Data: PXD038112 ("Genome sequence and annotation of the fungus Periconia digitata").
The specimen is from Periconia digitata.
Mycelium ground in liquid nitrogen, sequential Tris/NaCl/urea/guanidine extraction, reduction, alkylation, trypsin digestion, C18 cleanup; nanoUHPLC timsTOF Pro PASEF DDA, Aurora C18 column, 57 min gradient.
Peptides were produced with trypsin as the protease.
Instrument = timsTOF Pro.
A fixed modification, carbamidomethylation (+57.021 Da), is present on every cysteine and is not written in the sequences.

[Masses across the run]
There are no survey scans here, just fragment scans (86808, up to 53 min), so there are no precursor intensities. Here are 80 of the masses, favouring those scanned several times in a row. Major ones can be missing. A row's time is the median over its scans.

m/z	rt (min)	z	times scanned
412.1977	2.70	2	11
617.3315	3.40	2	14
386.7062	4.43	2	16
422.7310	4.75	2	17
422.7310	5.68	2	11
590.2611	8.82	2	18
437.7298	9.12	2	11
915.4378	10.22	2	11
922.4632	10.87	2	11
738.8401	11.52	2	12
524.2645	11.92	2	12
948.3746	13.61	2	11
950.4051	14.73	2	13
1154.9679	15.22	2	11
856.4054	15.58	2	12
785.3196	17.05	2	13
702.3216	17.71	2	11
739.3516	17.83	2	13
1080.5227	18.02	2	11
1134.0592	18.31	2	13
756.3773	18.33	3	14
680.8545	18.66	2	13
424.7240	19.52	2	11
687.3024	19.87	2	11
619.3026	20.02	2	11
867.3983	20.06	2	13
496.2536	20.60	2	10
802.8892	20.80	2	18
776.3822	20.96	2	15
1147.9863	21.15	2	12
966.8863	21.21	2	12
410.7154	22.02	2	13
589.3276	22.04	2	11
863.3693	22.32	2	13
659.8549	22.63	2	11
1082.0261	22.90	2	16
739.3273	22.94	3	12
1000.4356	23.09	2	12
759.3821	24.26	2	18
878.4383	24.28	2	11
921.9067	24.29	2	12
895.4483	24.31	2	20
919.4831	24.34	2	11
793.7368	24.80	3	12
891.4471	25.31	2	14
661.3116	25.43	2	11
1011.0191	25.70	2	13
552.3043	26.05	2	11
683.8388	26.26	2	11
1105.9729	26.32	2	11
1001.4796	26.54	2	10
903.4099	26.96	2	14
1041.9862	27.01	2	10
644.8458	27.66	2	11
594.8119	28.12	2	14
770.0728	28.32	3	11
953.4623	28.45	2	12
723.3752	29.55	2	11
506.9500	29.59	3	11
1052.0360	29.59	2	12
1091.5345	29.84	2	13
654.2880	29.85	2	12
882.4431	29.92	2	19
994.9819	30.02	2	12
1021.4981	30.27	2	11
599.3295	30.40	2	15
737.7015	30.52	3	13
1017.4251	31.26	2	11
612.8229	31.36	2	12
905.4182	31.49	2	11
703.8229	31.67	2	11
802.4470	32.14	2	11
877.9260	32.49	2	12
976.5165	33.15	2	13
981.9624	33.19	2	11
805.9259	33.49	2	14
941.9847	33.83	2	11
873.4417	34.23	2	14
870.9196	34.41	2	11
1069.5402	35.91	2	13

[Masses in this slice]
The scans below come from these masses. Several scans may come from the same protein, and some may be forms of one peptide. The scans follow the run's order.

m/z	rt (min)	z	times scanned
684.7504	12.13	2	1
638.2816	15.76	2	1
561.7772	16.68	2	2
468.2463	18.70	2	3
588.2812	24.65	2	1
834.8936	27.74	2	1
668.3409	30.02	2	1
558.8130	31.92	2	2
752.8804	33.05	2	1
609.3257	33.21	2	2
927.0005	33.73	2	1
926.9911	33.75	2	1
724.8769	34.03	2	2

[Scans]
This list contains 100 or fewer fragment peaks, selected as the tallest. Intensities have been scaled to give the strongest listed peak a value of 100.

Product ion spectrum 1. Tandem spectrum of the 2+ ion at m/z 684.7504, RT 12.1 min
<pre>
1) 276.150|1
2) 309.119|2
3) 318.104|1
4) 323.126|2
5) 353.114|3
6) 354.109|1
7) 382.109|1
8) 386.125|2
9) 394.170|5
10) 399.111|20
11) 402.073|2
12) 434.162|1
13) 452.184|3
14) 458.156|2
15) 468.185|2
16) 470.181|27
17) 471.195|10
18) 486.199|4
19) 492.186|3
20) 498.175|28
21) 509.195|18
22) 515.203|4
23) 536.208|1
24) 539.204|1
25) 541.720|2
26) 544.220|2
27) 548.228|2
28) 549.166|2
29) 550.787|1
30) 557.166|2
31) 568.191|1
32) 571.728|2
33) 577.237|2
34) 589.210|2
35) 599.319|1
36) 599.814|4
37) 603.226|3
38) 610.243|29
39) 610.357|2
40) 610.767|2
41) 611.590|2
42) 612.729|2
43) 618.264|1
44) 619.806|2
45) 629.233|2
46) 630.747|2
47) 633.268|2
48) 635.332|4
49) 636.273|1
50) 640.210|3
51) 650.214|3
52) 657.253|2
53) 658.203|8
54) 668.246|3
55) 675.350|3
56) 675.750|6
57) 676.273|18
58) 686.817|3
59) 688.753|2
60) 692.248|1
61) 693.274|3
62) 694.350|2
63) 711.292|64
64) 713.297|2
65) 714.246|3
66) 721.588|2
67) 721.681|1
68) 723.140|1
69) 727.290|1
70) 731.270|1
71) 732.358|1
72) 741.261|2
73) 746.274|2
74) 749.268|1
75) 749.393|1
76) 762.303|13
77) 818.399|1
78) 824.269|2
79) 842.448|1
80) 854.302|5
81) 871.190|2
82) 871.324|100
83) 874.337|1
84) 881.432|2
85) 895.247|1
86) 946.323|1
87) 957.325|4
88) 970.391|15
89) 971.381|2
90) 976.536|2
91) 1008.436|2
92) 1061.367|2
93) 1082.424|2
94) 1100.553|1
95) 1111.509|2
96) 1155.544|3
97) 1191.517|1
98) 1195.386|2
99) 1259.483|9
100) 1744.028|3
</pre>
Peak assignments:
394.170,y3
509.195,y4
610.243,y5
711.292,y6
871.324,y7
970.391,y8
571.728,y10++
629.233,y11++
399.111,b4
498.175,b5
658.203,b6
693.274,y6-H2O
854.302,y7-NH3
640.210,b6-H2O
741.261,b7-H2O
957.325,b9-H2O
470.181,a5
675.750,prec-H2O++
Putative IDs:
- [Gln->pyro-Glu]-QDGDVCTTDSCK (0.99)
From: Endothelin-converting enzyme 1 (PDIGIT_LOCUS13256, A0A9W4XYP4)

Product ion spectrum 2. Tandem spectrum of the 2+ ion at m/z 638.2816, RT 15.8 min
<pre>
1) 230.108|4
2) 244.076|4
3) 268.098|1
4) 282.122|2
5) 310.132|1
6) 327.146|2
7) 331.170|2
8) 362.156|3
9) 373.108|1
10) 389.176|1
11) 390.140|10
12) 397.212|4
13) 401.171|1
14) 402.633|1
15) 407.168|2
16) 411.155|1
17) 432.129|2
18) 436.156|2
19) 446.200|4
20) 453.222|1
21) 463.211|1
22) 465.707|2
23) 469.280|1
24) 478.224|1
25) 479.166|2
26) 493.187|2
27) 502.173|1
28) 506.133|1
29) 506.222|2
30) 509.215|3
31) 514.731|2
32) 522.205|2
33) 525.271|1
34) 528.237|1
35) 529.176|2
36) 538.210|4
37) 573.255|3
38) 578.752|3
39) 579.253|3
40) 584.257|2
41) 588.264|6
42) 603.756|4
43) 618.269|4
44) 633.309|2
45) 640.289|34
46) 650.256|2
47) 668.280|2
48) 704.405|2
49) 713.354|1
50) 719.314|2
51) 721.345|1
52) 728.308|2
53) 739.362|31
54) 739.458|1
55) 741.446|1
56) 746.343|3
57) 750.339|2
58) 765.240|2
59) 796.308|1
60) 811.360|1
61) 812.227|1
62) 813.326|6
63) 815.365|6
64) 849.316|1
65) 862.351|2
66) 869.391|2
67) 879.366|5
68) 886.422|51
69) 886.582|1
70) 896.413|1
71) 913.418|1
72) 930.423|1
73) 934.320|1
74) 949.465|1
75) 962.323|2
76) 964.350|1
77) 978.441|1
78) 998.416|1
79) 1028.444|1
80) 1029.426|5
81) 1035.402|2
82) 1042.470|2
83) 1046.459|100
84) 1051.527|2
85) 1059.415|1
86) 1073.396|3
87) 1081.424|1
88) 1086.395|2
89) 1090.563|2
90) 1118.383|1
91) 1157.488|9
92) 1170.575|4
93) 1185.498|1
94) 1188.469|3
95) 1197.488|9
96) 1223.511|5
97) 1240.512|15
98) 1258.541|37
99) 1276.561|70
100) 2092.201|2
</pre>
Peak assignments:
397.212,y3
525.271,y4
640.289,y5
739.362,y6
886.422,y7
1046.459,y8
390.140,b3
879.366,b7
721.345,y6-H2O
869.391,y7-NH3
1028.444,y8-H2O
1029.426,y8-NH3
514.731,y8-H2O++
1157.488,y9-NH3
578.752,y9-H2O++
579.253,y9-NH3++
618.269,b5-H2O
862.351,b7-NH3
362.156,a3
506.222,VDQY internal
522.205,CFVD internal
Putative IDs:
- TQCFVDQYSK (0.99)
From: Endothelin-converting enzyme 1 (PDIGIT_LOCUS13256, A0A9W4XYP4)

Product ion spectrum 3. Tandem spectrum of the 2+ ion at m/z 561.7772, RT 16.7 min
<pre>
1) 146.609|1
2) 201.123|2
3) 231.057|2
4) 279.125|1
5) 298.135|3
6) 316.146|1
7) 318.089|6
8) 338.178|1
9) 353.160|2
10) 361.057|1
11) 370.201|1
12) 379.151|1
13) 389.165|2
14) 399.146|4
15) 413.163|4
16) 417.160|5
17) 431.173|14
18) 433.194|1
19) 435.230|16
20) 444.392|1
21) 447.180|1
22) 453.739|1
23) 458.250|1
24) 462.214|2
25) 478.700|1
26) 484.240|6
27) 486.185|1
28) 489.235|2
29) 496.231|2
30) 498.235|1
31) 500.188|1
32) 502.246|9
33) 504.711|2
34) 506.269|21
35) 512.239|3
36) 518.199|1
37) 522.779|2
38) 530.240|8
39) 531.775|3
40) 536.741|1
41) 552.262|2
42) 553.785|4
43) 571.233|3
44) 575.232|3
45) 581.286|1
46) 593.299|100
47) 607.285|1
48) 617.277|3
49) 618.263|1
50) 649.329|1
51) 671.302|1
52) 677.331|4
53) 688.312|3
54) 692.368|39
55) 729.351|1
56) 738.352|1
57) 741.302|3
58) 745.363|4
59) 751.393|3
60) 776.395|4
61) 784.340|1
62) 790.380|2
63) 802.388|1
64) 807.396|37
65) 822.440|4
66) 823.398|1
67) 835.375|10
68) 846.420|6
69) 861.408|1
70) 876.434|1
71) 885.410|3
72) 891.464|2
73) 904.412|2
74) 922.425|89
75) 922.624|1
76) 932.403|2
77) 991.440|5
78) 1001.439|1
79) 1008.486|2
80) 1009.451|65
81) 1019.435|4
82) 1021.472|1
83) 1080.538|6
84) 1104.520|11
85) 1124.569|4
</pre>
Peak assignments:
338.178,y2
435.230,y3
506.269,y4
593.299,y5
692.368,y6
807.396,y7
922.425,y8
1009.451,y9
201.123,b2
316.146,b3
431.173,b4
530.240,b5
617.277,b6
688.312,b7
489.235,y4-NH3
790.380,y7-NH3
904.412,y8-H2O
991.440,y9-H2O
496.231,y9-H2O++
298.135,b3-H2O
413.163,b4-H2O
512.239,b5-H2O
502.246,a5
318.089,SDD internal
417.160,SDDV internal
Putative IDs:
- LSDDVSAPYR (0.90)
From: Endothelin-converting enzyme 1 (PDIGIT_LOCUS13256, A0A9W4XYP4)

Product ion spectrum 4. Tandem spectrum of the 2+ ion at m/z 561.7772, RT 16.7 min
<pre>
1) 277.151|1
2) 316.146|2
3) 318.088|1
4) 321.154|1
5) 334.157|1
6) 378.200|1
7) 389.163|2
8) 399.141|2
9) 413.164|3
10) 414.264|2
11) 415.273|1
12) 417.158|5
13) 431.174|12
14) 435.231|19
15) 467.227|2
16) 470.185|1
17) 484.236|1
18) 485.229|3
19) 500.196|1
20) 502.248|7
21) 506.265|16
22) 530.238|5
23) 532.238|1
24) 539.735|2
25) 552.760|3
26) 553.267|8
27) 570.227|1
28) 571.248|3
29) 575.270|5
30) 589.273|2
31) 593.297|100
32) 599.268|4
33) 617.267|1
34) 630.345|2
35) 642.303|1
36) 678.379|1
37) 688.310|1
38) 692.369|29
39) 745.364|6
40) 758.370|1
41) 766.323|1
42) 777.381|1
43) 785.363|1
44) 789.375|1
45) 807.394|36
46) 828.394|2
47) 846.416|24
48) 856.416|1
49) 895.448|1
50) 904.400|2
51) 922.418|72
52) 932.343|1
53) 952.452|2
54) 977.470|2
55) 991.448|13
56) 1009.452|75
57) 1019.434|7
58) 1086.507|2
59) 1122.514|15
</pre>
The same precursor as scan 3 and at about the same time. Shared peaks include that scan's b7, y3, y4, y5, y6, y7, y8 and y9.
Peak assignments:
435.231,y3
506.265,y4
593.297,y5
692.369,y6
807.394,y7
922.418,y8
1009.452,y9
316.146,b3
431.174,b4
530.238,b5
617.267,b6
688.310,b7
785.363,b8
321.154,y2-NH3
789.375,y7-H2O
904.400,y8-H2O
991.448,y9-H2O
413.164,b4-H2O
599.268,b6-H2O
502.248,a5
589.273,a6
552.760,prec-H2O++
553.267,prec-NH3++
318.088,SDD internal
417.158,SDDV internal
Putative IDs:
- LSDDVSAPYR (0.90)
From: Endothelin-converting enzyme 1 (PDIGIT_LOCUS13256, A0A9W4XYP4)

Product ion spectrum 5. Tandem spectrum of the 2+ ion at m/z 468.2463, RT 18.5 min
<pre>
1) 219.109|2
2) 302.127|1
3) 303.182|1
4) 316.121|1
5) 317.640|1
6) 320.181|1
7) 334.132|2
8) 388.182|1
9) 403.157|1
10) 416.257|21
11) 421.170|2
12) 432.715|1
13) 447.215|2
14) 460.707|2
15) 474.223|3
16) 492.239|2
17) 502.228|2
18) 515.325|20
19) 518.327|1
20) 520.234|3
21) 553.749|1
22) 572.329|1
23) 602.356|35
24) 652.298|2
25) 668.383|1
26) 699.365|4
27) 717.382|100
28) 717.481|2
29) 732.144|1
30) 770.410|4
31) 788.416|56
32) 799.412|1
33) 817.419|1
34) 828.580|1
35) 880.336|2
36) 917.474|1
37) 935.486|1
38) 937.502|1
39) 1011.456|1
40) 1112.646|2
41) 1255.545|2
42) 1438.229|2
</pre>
Peak assignments:
416.257,y4
515.325,y5
602.356,y6
717.382,y7
788.416,y8
219.109,b2
334.132,b3
421.170,b4
520.234,b5
699.365,y7-H2O
770.410,y8-H2O
316.121,b3-H2O
403.157,b4-H2O
502.228,b5-H2O
492.239,a5
935.486,prec
Putative IDs:
- FADSVIAGR (0.99)
From: Endothelin-converting enzyme 1 (PDIGIT_LOCUS13256, A0A9W4XYP4)

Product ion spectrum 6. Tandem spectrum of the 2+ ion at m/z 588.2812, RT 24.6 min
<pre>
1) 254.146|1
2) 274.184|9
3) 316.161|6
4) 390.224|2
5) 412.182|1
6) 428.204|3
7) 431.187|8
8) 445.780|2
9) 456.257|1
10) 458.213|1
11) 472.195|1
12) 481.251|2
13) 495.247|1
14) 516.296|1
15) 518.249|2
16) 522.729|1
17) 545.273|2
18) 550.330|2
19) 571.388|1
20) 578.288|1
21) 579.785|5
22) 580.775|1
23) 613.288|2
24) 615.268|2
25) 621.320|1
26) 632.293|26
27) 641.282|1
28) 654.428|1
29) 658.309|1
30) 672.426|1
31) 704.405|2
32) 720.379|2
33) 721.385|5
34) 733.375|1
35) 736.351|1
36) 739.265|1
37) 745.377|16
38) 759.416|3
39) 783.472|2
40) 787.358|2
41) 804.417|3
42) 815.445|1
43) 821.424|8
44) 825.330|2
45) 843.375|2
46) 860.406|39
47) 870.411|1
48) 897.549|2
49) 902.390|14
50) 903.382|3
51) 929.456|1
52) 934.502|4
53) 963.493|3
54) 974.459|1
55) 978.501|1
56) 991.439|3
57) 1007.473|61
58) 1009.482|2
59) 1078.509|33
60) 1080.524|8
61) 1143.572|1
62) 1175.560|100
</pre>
Peak assignments:
274.184,y2
518.249,y4
632.293,y5
745.377,y6
860.406,y7
1007.473,y8
1078.509,y9
316.161,b3
431.187,b4
658.309,b6
787.358,b7
902.390,b8
615.268,y5-NH3
843.375,y7-NH3
641.282,b6-NH3
1175.560,prec
Putative IDs:
- PAFDINEDVR (0.99)
From: Cytochrome P450 monooxygenase (PDIGIT_LOCUS2286, A0A9W4U6V9)

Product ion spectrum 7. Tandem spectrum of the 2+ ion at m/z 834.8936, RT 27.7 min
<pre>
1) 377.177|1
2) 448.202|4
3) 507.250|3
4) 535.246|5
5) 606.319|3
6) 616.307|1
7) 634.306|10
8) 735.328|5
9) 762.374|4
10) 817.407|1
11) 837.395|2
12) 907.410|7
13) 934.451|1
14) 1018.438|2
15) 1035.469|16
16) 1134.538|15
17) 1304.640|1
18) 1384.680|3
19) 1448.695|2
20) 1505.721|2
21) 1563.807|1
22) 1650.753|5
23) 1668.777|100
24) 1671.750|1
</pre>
Peak assignments:
448.202,y4
735.328,y6
907.410,y8
1035.469,y9
1134.538,y10
1304.640,y12
1448.695,y14
1505.721,y15
535.246,b6
762.374,b8
934.451,b10
1018.438,y9-NH3
616.307,b7-H2O
507.250,a6
1668.777,prec
Putative IDs:
- YGGSGLVQATTWADDK (0.99)
From: Endothelin-converting enzyme 1 (PDIGIT_LOCUS13256, A0A9W4XYP4)

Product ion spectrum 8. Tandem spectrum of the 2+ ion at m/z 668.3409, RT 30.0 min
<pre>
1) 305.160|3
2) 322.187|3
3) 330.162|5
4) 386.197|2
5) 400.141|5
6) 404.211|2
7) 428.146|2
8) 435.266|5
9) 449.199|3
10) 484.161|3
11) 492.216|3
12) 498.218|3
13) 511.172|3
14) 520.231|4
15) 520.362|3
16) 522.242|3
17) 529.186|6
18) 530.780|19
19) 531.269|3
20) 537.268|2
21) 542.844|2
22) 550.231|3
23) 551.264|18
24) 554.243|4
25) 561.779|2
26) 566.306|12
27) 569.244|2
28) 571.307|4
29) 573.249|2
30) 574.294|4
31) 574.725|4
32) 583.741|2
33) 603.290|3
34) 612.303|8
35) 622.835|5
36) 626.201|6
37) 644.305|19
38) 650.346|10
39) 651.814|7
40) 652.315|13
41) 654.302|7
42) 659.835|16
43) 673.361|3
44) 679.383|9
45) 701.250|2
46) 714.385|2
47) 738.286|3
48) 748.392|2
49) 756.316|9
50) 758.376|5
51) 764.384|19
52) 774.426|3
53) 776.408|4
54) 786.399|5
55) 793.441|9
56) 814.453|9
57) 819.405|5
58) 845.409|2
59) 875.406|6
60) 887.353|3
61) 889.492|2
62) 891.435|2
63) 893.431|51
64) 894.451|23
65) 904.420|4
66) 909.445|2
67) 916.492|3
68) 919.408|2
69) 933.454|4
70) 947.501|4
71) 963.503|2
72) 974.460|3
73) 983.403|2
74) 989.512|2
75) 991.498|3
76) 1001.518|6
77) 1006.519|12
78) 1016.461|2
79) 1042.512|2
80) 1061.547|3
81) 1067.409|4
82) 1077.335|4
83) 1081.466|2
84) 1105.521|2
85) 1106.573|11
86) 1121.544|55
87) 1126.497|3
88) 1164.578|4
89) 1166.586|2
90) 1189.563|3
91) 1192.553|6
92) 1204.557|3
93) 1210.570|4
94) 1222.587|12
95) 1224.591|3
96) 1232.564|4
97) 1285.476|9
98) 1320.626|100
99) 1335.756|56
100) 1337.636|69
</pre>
Peak assignments:
404.211,y3
650.346,y5
764.384,y6
893.431,y7
1006.519,y8
1121.544,y9
1222.587,y10
330.162,b3
1189.563,b10
386.197,y3-H2O
603.290,y10-NH3++
1042.512,b9-H2O
Putative IDs:
- ITDIENVFQEK (0.99)
From: Endothelin-converting enzyme 1 (PDIGIT_LOCUS13256, A0A9W4XYP4)

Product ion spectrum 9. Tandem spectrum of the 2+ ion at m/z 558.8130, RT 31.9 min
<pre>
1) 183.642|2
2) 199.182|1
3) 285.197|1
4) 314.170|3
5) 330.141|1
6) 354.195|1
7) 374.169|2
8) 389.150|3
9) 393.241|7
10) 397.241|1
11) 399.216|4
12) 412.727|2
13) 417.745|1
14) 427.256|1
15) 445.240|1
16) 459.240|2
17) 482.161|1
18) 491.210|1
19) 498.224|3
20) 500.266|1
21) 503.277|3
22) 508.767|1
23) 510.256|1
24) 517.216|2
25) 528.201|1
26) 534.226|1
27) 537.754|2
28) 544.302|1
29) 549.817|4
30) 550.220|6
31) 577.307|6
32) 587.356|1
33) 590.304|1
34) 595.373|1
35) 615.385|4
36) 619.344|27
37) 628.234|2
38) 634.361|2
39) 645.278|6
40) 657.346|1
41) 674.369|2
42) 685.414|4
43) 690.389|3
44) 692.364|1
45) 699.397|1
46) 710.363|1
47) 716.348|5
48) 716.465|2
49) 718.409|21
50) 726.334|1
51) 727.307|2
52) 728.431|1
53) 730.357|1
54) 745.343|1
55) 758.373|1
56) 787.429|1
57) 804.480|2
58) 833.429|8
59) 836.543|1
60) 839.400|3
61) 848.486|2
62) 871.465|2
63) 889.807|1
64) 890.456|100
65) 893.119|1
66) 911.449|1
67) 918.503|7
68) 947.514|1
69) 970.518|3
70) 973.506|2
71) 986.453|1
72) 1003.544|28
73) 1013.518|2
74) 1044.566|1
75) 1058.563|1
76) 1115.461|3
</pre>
Peak assignments:
393.241,y3
619.344,y5
718.409,y6
833.429,y7
890.456,y8
1003.544,y9
399.216,b4
871.465,b8
970.518,b9
199.182,a2
549.817,prec-H2O++
374.169,PEF internal
Putative IDs:
- LLGDVPEFVK (0.99)
From: Cytochrome P450 monooxygenase (PDIGIT_LOCUS2286, A0A9W4U6V9)

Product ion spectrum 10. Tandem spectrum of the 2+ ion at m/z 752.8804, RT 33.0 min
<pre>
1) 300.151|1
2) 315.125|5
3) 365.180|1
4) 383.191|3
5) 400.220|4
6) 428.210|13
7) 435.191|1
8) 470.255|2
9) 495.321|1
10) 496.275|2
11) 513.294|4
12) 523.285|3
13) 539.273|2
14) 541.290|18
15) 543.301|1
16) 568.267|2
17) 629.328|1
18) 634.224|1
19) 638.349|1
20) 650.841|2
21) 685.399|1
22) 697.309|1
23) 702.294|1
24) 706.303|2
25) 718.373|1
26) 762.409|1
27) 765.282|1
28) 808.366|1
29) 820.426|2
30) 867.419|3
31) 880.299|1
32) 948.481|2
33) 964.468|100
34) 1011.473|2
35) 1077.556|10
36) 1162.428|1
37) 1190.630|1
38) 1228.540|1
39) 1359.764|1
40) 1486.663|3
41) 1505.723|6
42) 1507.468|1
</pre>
Peak assignments:
568.267,y4
697.309,y5
867.419,y7
964.468,y8
1077.556,y9
539.273,y9++
1190.630,y10
315.125,b3
428.210,b4
541.290,b5
638.349,b6
650.841,y11-H2O++
523.285,b5-H2O
300.151,GLE internal
470.255,DQLL internal
Putative IDs:
- ADQLLPGLEEYTR (0.99)
From: Endothelin-converting enzyme 1 (PDIGIT_LOCUS13256, A0A9W4XYP4)

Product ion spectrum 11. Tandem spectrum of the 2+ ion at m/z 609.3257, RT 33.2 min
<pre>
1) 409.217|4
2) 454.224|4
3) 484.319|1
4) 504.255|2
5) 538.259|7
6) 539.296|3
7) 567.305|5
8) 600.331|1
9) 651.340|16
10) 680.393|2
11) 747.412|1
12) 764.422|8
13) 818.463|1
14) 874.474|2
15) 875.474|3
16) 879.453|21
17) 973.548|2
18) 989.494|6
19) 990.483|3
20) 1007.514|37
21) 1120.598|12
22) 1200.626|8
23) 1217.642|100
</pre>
Peak assignments:
409.217,y3
538.259,y4
651.340,y5
764.422,y6
879.453,y7
1007.514,y8
504.255,y8++
1120.598,y9
454.224,b4
567.305,b5
680.393,b6
747.412,y6-NH3
989.494,y8-H2O
990.483,y8-NH3
600.331,prec-H2O++
1217.642,prec
Putative IDs:
- PLQDILEAYR (0.99)
From: Endothelin-converting enzyme 1 (PDIGIT_LOCUS13256, A0A9W4XYP4)

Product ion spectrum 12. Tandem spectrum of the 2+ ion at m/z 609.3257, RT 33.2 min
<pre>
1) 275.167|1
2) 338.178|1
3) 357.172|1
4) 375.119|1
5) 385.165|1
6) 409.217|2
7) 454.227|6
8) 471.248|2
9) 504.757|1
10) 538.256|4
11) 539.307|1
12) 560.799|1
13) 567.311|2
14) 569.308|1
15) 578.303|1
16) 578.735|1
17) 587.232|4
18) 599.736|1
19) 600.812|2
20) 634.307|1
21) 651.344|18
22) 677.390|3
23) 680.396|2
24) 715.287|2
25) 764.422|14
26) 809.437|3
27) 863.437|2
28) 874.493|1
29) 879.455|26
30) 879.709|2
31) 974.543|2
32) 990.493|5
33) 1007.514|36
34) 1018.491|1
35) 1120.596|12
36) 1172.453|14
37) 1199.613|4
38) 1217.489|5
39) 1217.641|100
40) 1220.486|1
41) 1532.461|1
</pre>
Same precursor as scan 11 and at about the same time. Shared peaks include that scan's b6, y3, y4, y5, y6, y7, y8 and y9.
Peak assignments:
338.178,y2
409.217,y3
538.256,y4
651.344,y5
764.422,y6
879.455,y7
1007.514,y8
1120.596,y9
560.799,y9++
454.227,b4
567.311,b5
680.396,b6
809.437,b7
634.307,y5-NH3
990.493,y8-NH3
863.437,b8-NH3
600.812,prec-NH3++
1217.641,prec
Putative IDs:
- PLQDILEAYR (0.99)
From: Endothelin-converting enzyme 1 (PDIGIT_LOCUS13256, A0A9W4XYP4)

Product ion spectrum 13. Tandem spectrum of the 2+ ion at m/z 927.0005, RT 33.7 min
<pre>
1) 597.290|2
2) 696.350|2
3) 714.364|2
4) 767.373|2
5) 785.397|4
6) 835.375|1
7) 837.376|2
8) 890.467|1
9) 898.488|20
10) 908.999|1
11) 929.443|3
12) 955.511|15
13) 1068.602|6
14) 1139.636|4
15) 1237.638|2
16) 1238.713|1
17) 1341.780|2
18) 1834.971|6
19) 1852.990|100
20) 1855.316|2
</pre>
Peak assignments:
1068.602,y11
1139.636,y12
1238.713,y13
714.364,b7
785.397,b8
898.488,b9
955.511,b10
1237.638,b13
597.290,b6-H2O
696.350,b7-H2O
1852.990,prec
Putative IDs:
- TPDVTTVALGPGQLGLDAK (0.90)
From: Endothelin-converting enzyme 1 (PDIGIT_LOCUS13256, A0A9W4XYP4)

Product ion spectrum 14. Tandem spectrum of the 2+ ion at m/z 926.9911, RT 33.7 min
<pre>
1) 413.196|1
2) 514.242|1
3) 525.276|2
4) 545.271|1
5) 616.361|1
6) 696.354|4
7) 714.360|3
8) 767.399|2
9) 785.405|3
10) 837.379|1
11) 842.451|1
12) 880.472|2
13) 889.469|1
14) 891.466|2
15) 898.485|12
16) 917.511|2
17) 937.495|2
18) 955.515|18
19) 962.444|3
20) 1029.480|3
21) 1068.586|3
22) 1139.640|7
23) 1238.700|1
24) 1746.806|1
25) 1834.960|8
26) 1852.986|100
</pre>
The same precursor as scan 13 and at about the same time. Shared peaks include that scan's b7, b8, b9, b10, y11, y12 and y13.
Peak assignments:
616.361,y6
1068.586,y11
1139.640,y12
1238.700,y13
413.196,b4
514.242,b5
714.360,b7
785.405,b8
898.485,b9
955.515,b10
696.354,b7-H2O
767.399,b8-H2O
880.472,b9-H2O
937.495,b10-H2O
1852.986,prec
Putative IDs:
- TPDVTTVALGPGQLGLDAK (0.90)
From: Endothelin-converting enzyme 1 (PDIGIT_LOCUS13256, A0A9W4XYP4)

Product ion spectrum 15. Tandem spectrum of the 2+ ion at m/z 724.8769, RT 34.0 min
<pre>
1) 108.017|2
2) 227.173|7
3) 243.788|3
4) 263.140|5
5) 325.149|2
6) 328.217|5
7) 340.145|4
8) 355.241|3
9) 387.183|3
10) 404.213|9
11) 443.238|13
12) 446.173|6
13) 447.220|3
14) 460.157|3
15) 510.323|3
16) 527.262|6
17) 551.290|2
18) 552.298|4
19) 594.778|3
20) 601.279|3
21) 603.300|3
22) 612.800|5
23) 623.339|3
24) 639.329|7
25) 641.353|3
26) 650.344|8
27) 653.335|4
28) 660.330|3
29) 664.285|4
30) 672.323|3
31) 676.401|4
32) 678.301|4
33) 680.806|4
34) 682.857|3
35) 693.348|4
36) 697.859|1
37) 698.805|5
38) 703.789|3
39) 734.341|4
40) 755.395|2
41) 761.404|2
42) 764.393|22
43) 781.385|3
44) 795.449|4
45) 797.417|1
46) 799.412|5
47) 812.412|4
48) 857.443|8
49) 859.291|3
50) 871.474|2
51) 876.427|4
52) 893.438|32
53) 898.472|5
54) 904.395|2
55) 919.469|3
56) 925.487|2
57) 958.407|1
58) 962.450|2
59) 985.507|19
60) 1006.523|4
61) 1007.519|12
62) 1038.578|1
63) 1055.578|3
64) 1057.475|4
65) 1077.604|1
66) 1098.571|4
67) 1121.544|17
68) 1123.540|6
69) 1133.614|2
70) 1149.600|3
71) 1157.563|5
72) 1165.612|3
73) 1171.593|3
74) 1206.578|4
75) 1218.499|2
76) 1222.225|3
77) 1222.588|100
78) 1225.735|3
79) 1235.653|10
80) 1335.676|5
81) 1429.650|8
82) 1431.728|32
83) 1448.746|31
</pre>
Against scan 8, this peptide measures about 113.07 Da heavier. Shared peaks include that scan's y3, y5, y6, y7, y8, y9 and y10.
Peak assignments:
404.213,y3
551.290,y4
650.344,y5
764.393,y6
893.438,y7
447.220,y7++
1006.523,y8
1121.544,y9
1222.588,y10
1335.676,y11
227.173,b2
328.217,b3
799.412,b7
898.472,b8
387.183,y3-NH3
876.427,y7-NH3
Putative IDs:
- IITDIENVFQEK (0.99)
From: Endothelin-converting enzyme 1 (PDIGIT_LOCUS13256, A0A9W4XYP4)

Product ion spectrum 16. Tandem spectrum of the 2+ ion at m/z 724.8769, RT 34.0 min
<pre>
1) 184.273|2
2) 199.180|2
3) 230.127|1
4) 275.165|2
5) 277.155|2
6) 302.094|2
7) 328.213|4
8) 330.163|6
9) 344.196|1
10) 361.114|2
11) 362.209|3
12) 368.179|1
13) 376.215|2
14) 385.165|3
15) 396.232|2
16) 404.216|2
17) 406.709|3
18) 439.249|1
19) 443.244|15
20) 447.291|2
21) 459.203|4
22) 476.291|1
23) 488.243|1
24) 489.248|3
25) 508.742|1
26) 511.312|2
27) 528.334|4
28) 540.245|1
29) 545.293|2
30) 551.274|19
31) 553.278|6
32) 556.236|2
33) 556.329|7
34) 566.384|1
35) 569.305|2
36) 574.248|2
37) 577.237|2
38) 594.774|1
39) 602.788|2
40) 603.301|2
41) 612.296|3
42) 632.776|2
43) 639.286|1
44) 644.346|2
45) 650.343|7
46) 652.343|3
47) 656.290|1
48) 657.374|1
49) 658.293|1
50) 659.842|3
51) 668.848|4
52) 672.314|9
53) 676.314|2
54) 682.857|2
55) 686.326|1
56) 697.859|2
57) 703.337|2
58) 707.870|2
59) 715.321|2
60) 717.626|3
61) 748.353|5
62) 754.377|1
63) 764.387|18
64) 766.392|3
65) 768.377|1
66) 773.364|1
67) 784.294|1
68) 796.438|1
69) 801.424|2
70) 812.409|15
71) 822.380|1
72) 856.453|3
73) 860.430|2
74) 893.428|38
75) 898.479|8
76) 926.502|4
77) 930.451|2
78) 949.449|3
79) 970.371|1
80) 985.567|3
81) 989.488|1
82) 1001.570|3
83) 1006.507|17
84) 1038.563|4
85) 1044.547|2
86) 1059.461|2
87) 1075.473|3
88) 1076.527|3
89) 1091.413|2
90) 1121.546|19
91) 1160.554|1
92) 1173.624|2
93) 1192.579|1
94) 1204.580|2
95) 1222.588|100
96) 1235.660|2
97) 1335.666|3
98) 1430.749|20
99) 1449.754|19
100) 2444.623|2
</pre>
The same precursor as scan 15 and at about the same time. Shared peaks include scan 15's y3, y5, y6, y7, y8, y9, y10 and y11.
Peak assignments:
404.216,y3
551.274,y4
650.343,y5
764.387,y6
893.428,y7
1006.507,y8
1121.546,y9
1222.588,y10
1335.666,y11
443.244,b4
556.329,b5
898.479,b8
1173.624,b10
989.488,y8-NH3
1204.580,y10-H2O
602.788,y10-H2O++
199.180,a2
528.334,a5
330.163,ITD internal
459.203,TDIE internal
Putative IDs:
- IITDIENVFQEK (0.99)
From: Endothelin-converting enzyme 1 (PDIGIT_LOCUS13256, A0A9W4XYP4)

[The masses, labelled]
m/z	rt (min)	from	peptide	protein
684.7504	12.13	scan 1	[Gln->pyro-Glu]-QDGDVCTTDSCK	Endothelin-converting enzyme 1 (A0A9W4XYP4)
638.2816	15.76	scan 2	TQCFVDQYSK	Endothelin-converting enzyme 1 (A0A9W4XYP4)
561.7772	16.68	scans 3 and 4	LSDDVSAPYR	Endothelin-converting enzyme 1 (A0A9W4XYP4)
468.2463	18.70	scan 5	FADSVIAGR	Endothelin-converting enzyme 1 (A0A9W4XYP4)
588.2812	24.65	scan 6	PAFDINEDVR	Cytochrome P450 monooxygenase (A0A9W4U6V9)
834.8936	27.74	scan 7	YGGSGLVQATTWADDK	Endothelin-converting enzyme 1 (A0A9W4XYP4)
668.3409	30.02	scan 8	ITDIENVFQEK	Endothelin-converting enzyme 1 (A0A9W4XYP4)
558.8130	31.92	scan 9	LLGDVPEFVK	Cytochrome P450 monooxygenase (A0A9W4U6V9)
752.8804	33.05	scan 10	ADQLLPGLEEYTR	Endothelin-converting enzyme 1 (A0A9W4XYP4)
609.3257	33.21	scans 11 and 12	PLQDILEAYR	Endothelin-converting enzyme 1 (A0A9W4XYP4)
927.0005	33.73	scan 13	TPDVTTVALGPGQLGLDAK	Endothelin-converting enzyme 1 (A0A9W4XYP4)
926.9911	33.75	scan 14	TPDVTTVALGPGQLGLDAK	Endothelin-converting enzyme 1 (A0A9W4XYP4)
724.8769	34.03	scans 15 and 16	IITDIENVFQEK	Endothelin-converting enzyme 1 (A0A9W4XYP4)

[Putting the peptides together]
- Scans 1, 2, 3, 4, 5, 7, 8, 10, 11, 12, 13, 14, 15 and 16: 10 peptides of Endothelin-converting enzyme 1 (PDIGIT_LOCUS13256, A0A9W4XYP4). These scans cover residues 57-68, 70-78, 180-189, 208-242, 378-387, 440-451, 617-626 and 670-682 of its 745 residues.
- Scans 6 and 9: 2 peptides of Cytochrome P450 monooxygenase (PDIGIT_LOCUS2286, A0A9W4U6V9). These scans cover residues 55-64 and 461-470 of its 583 residues.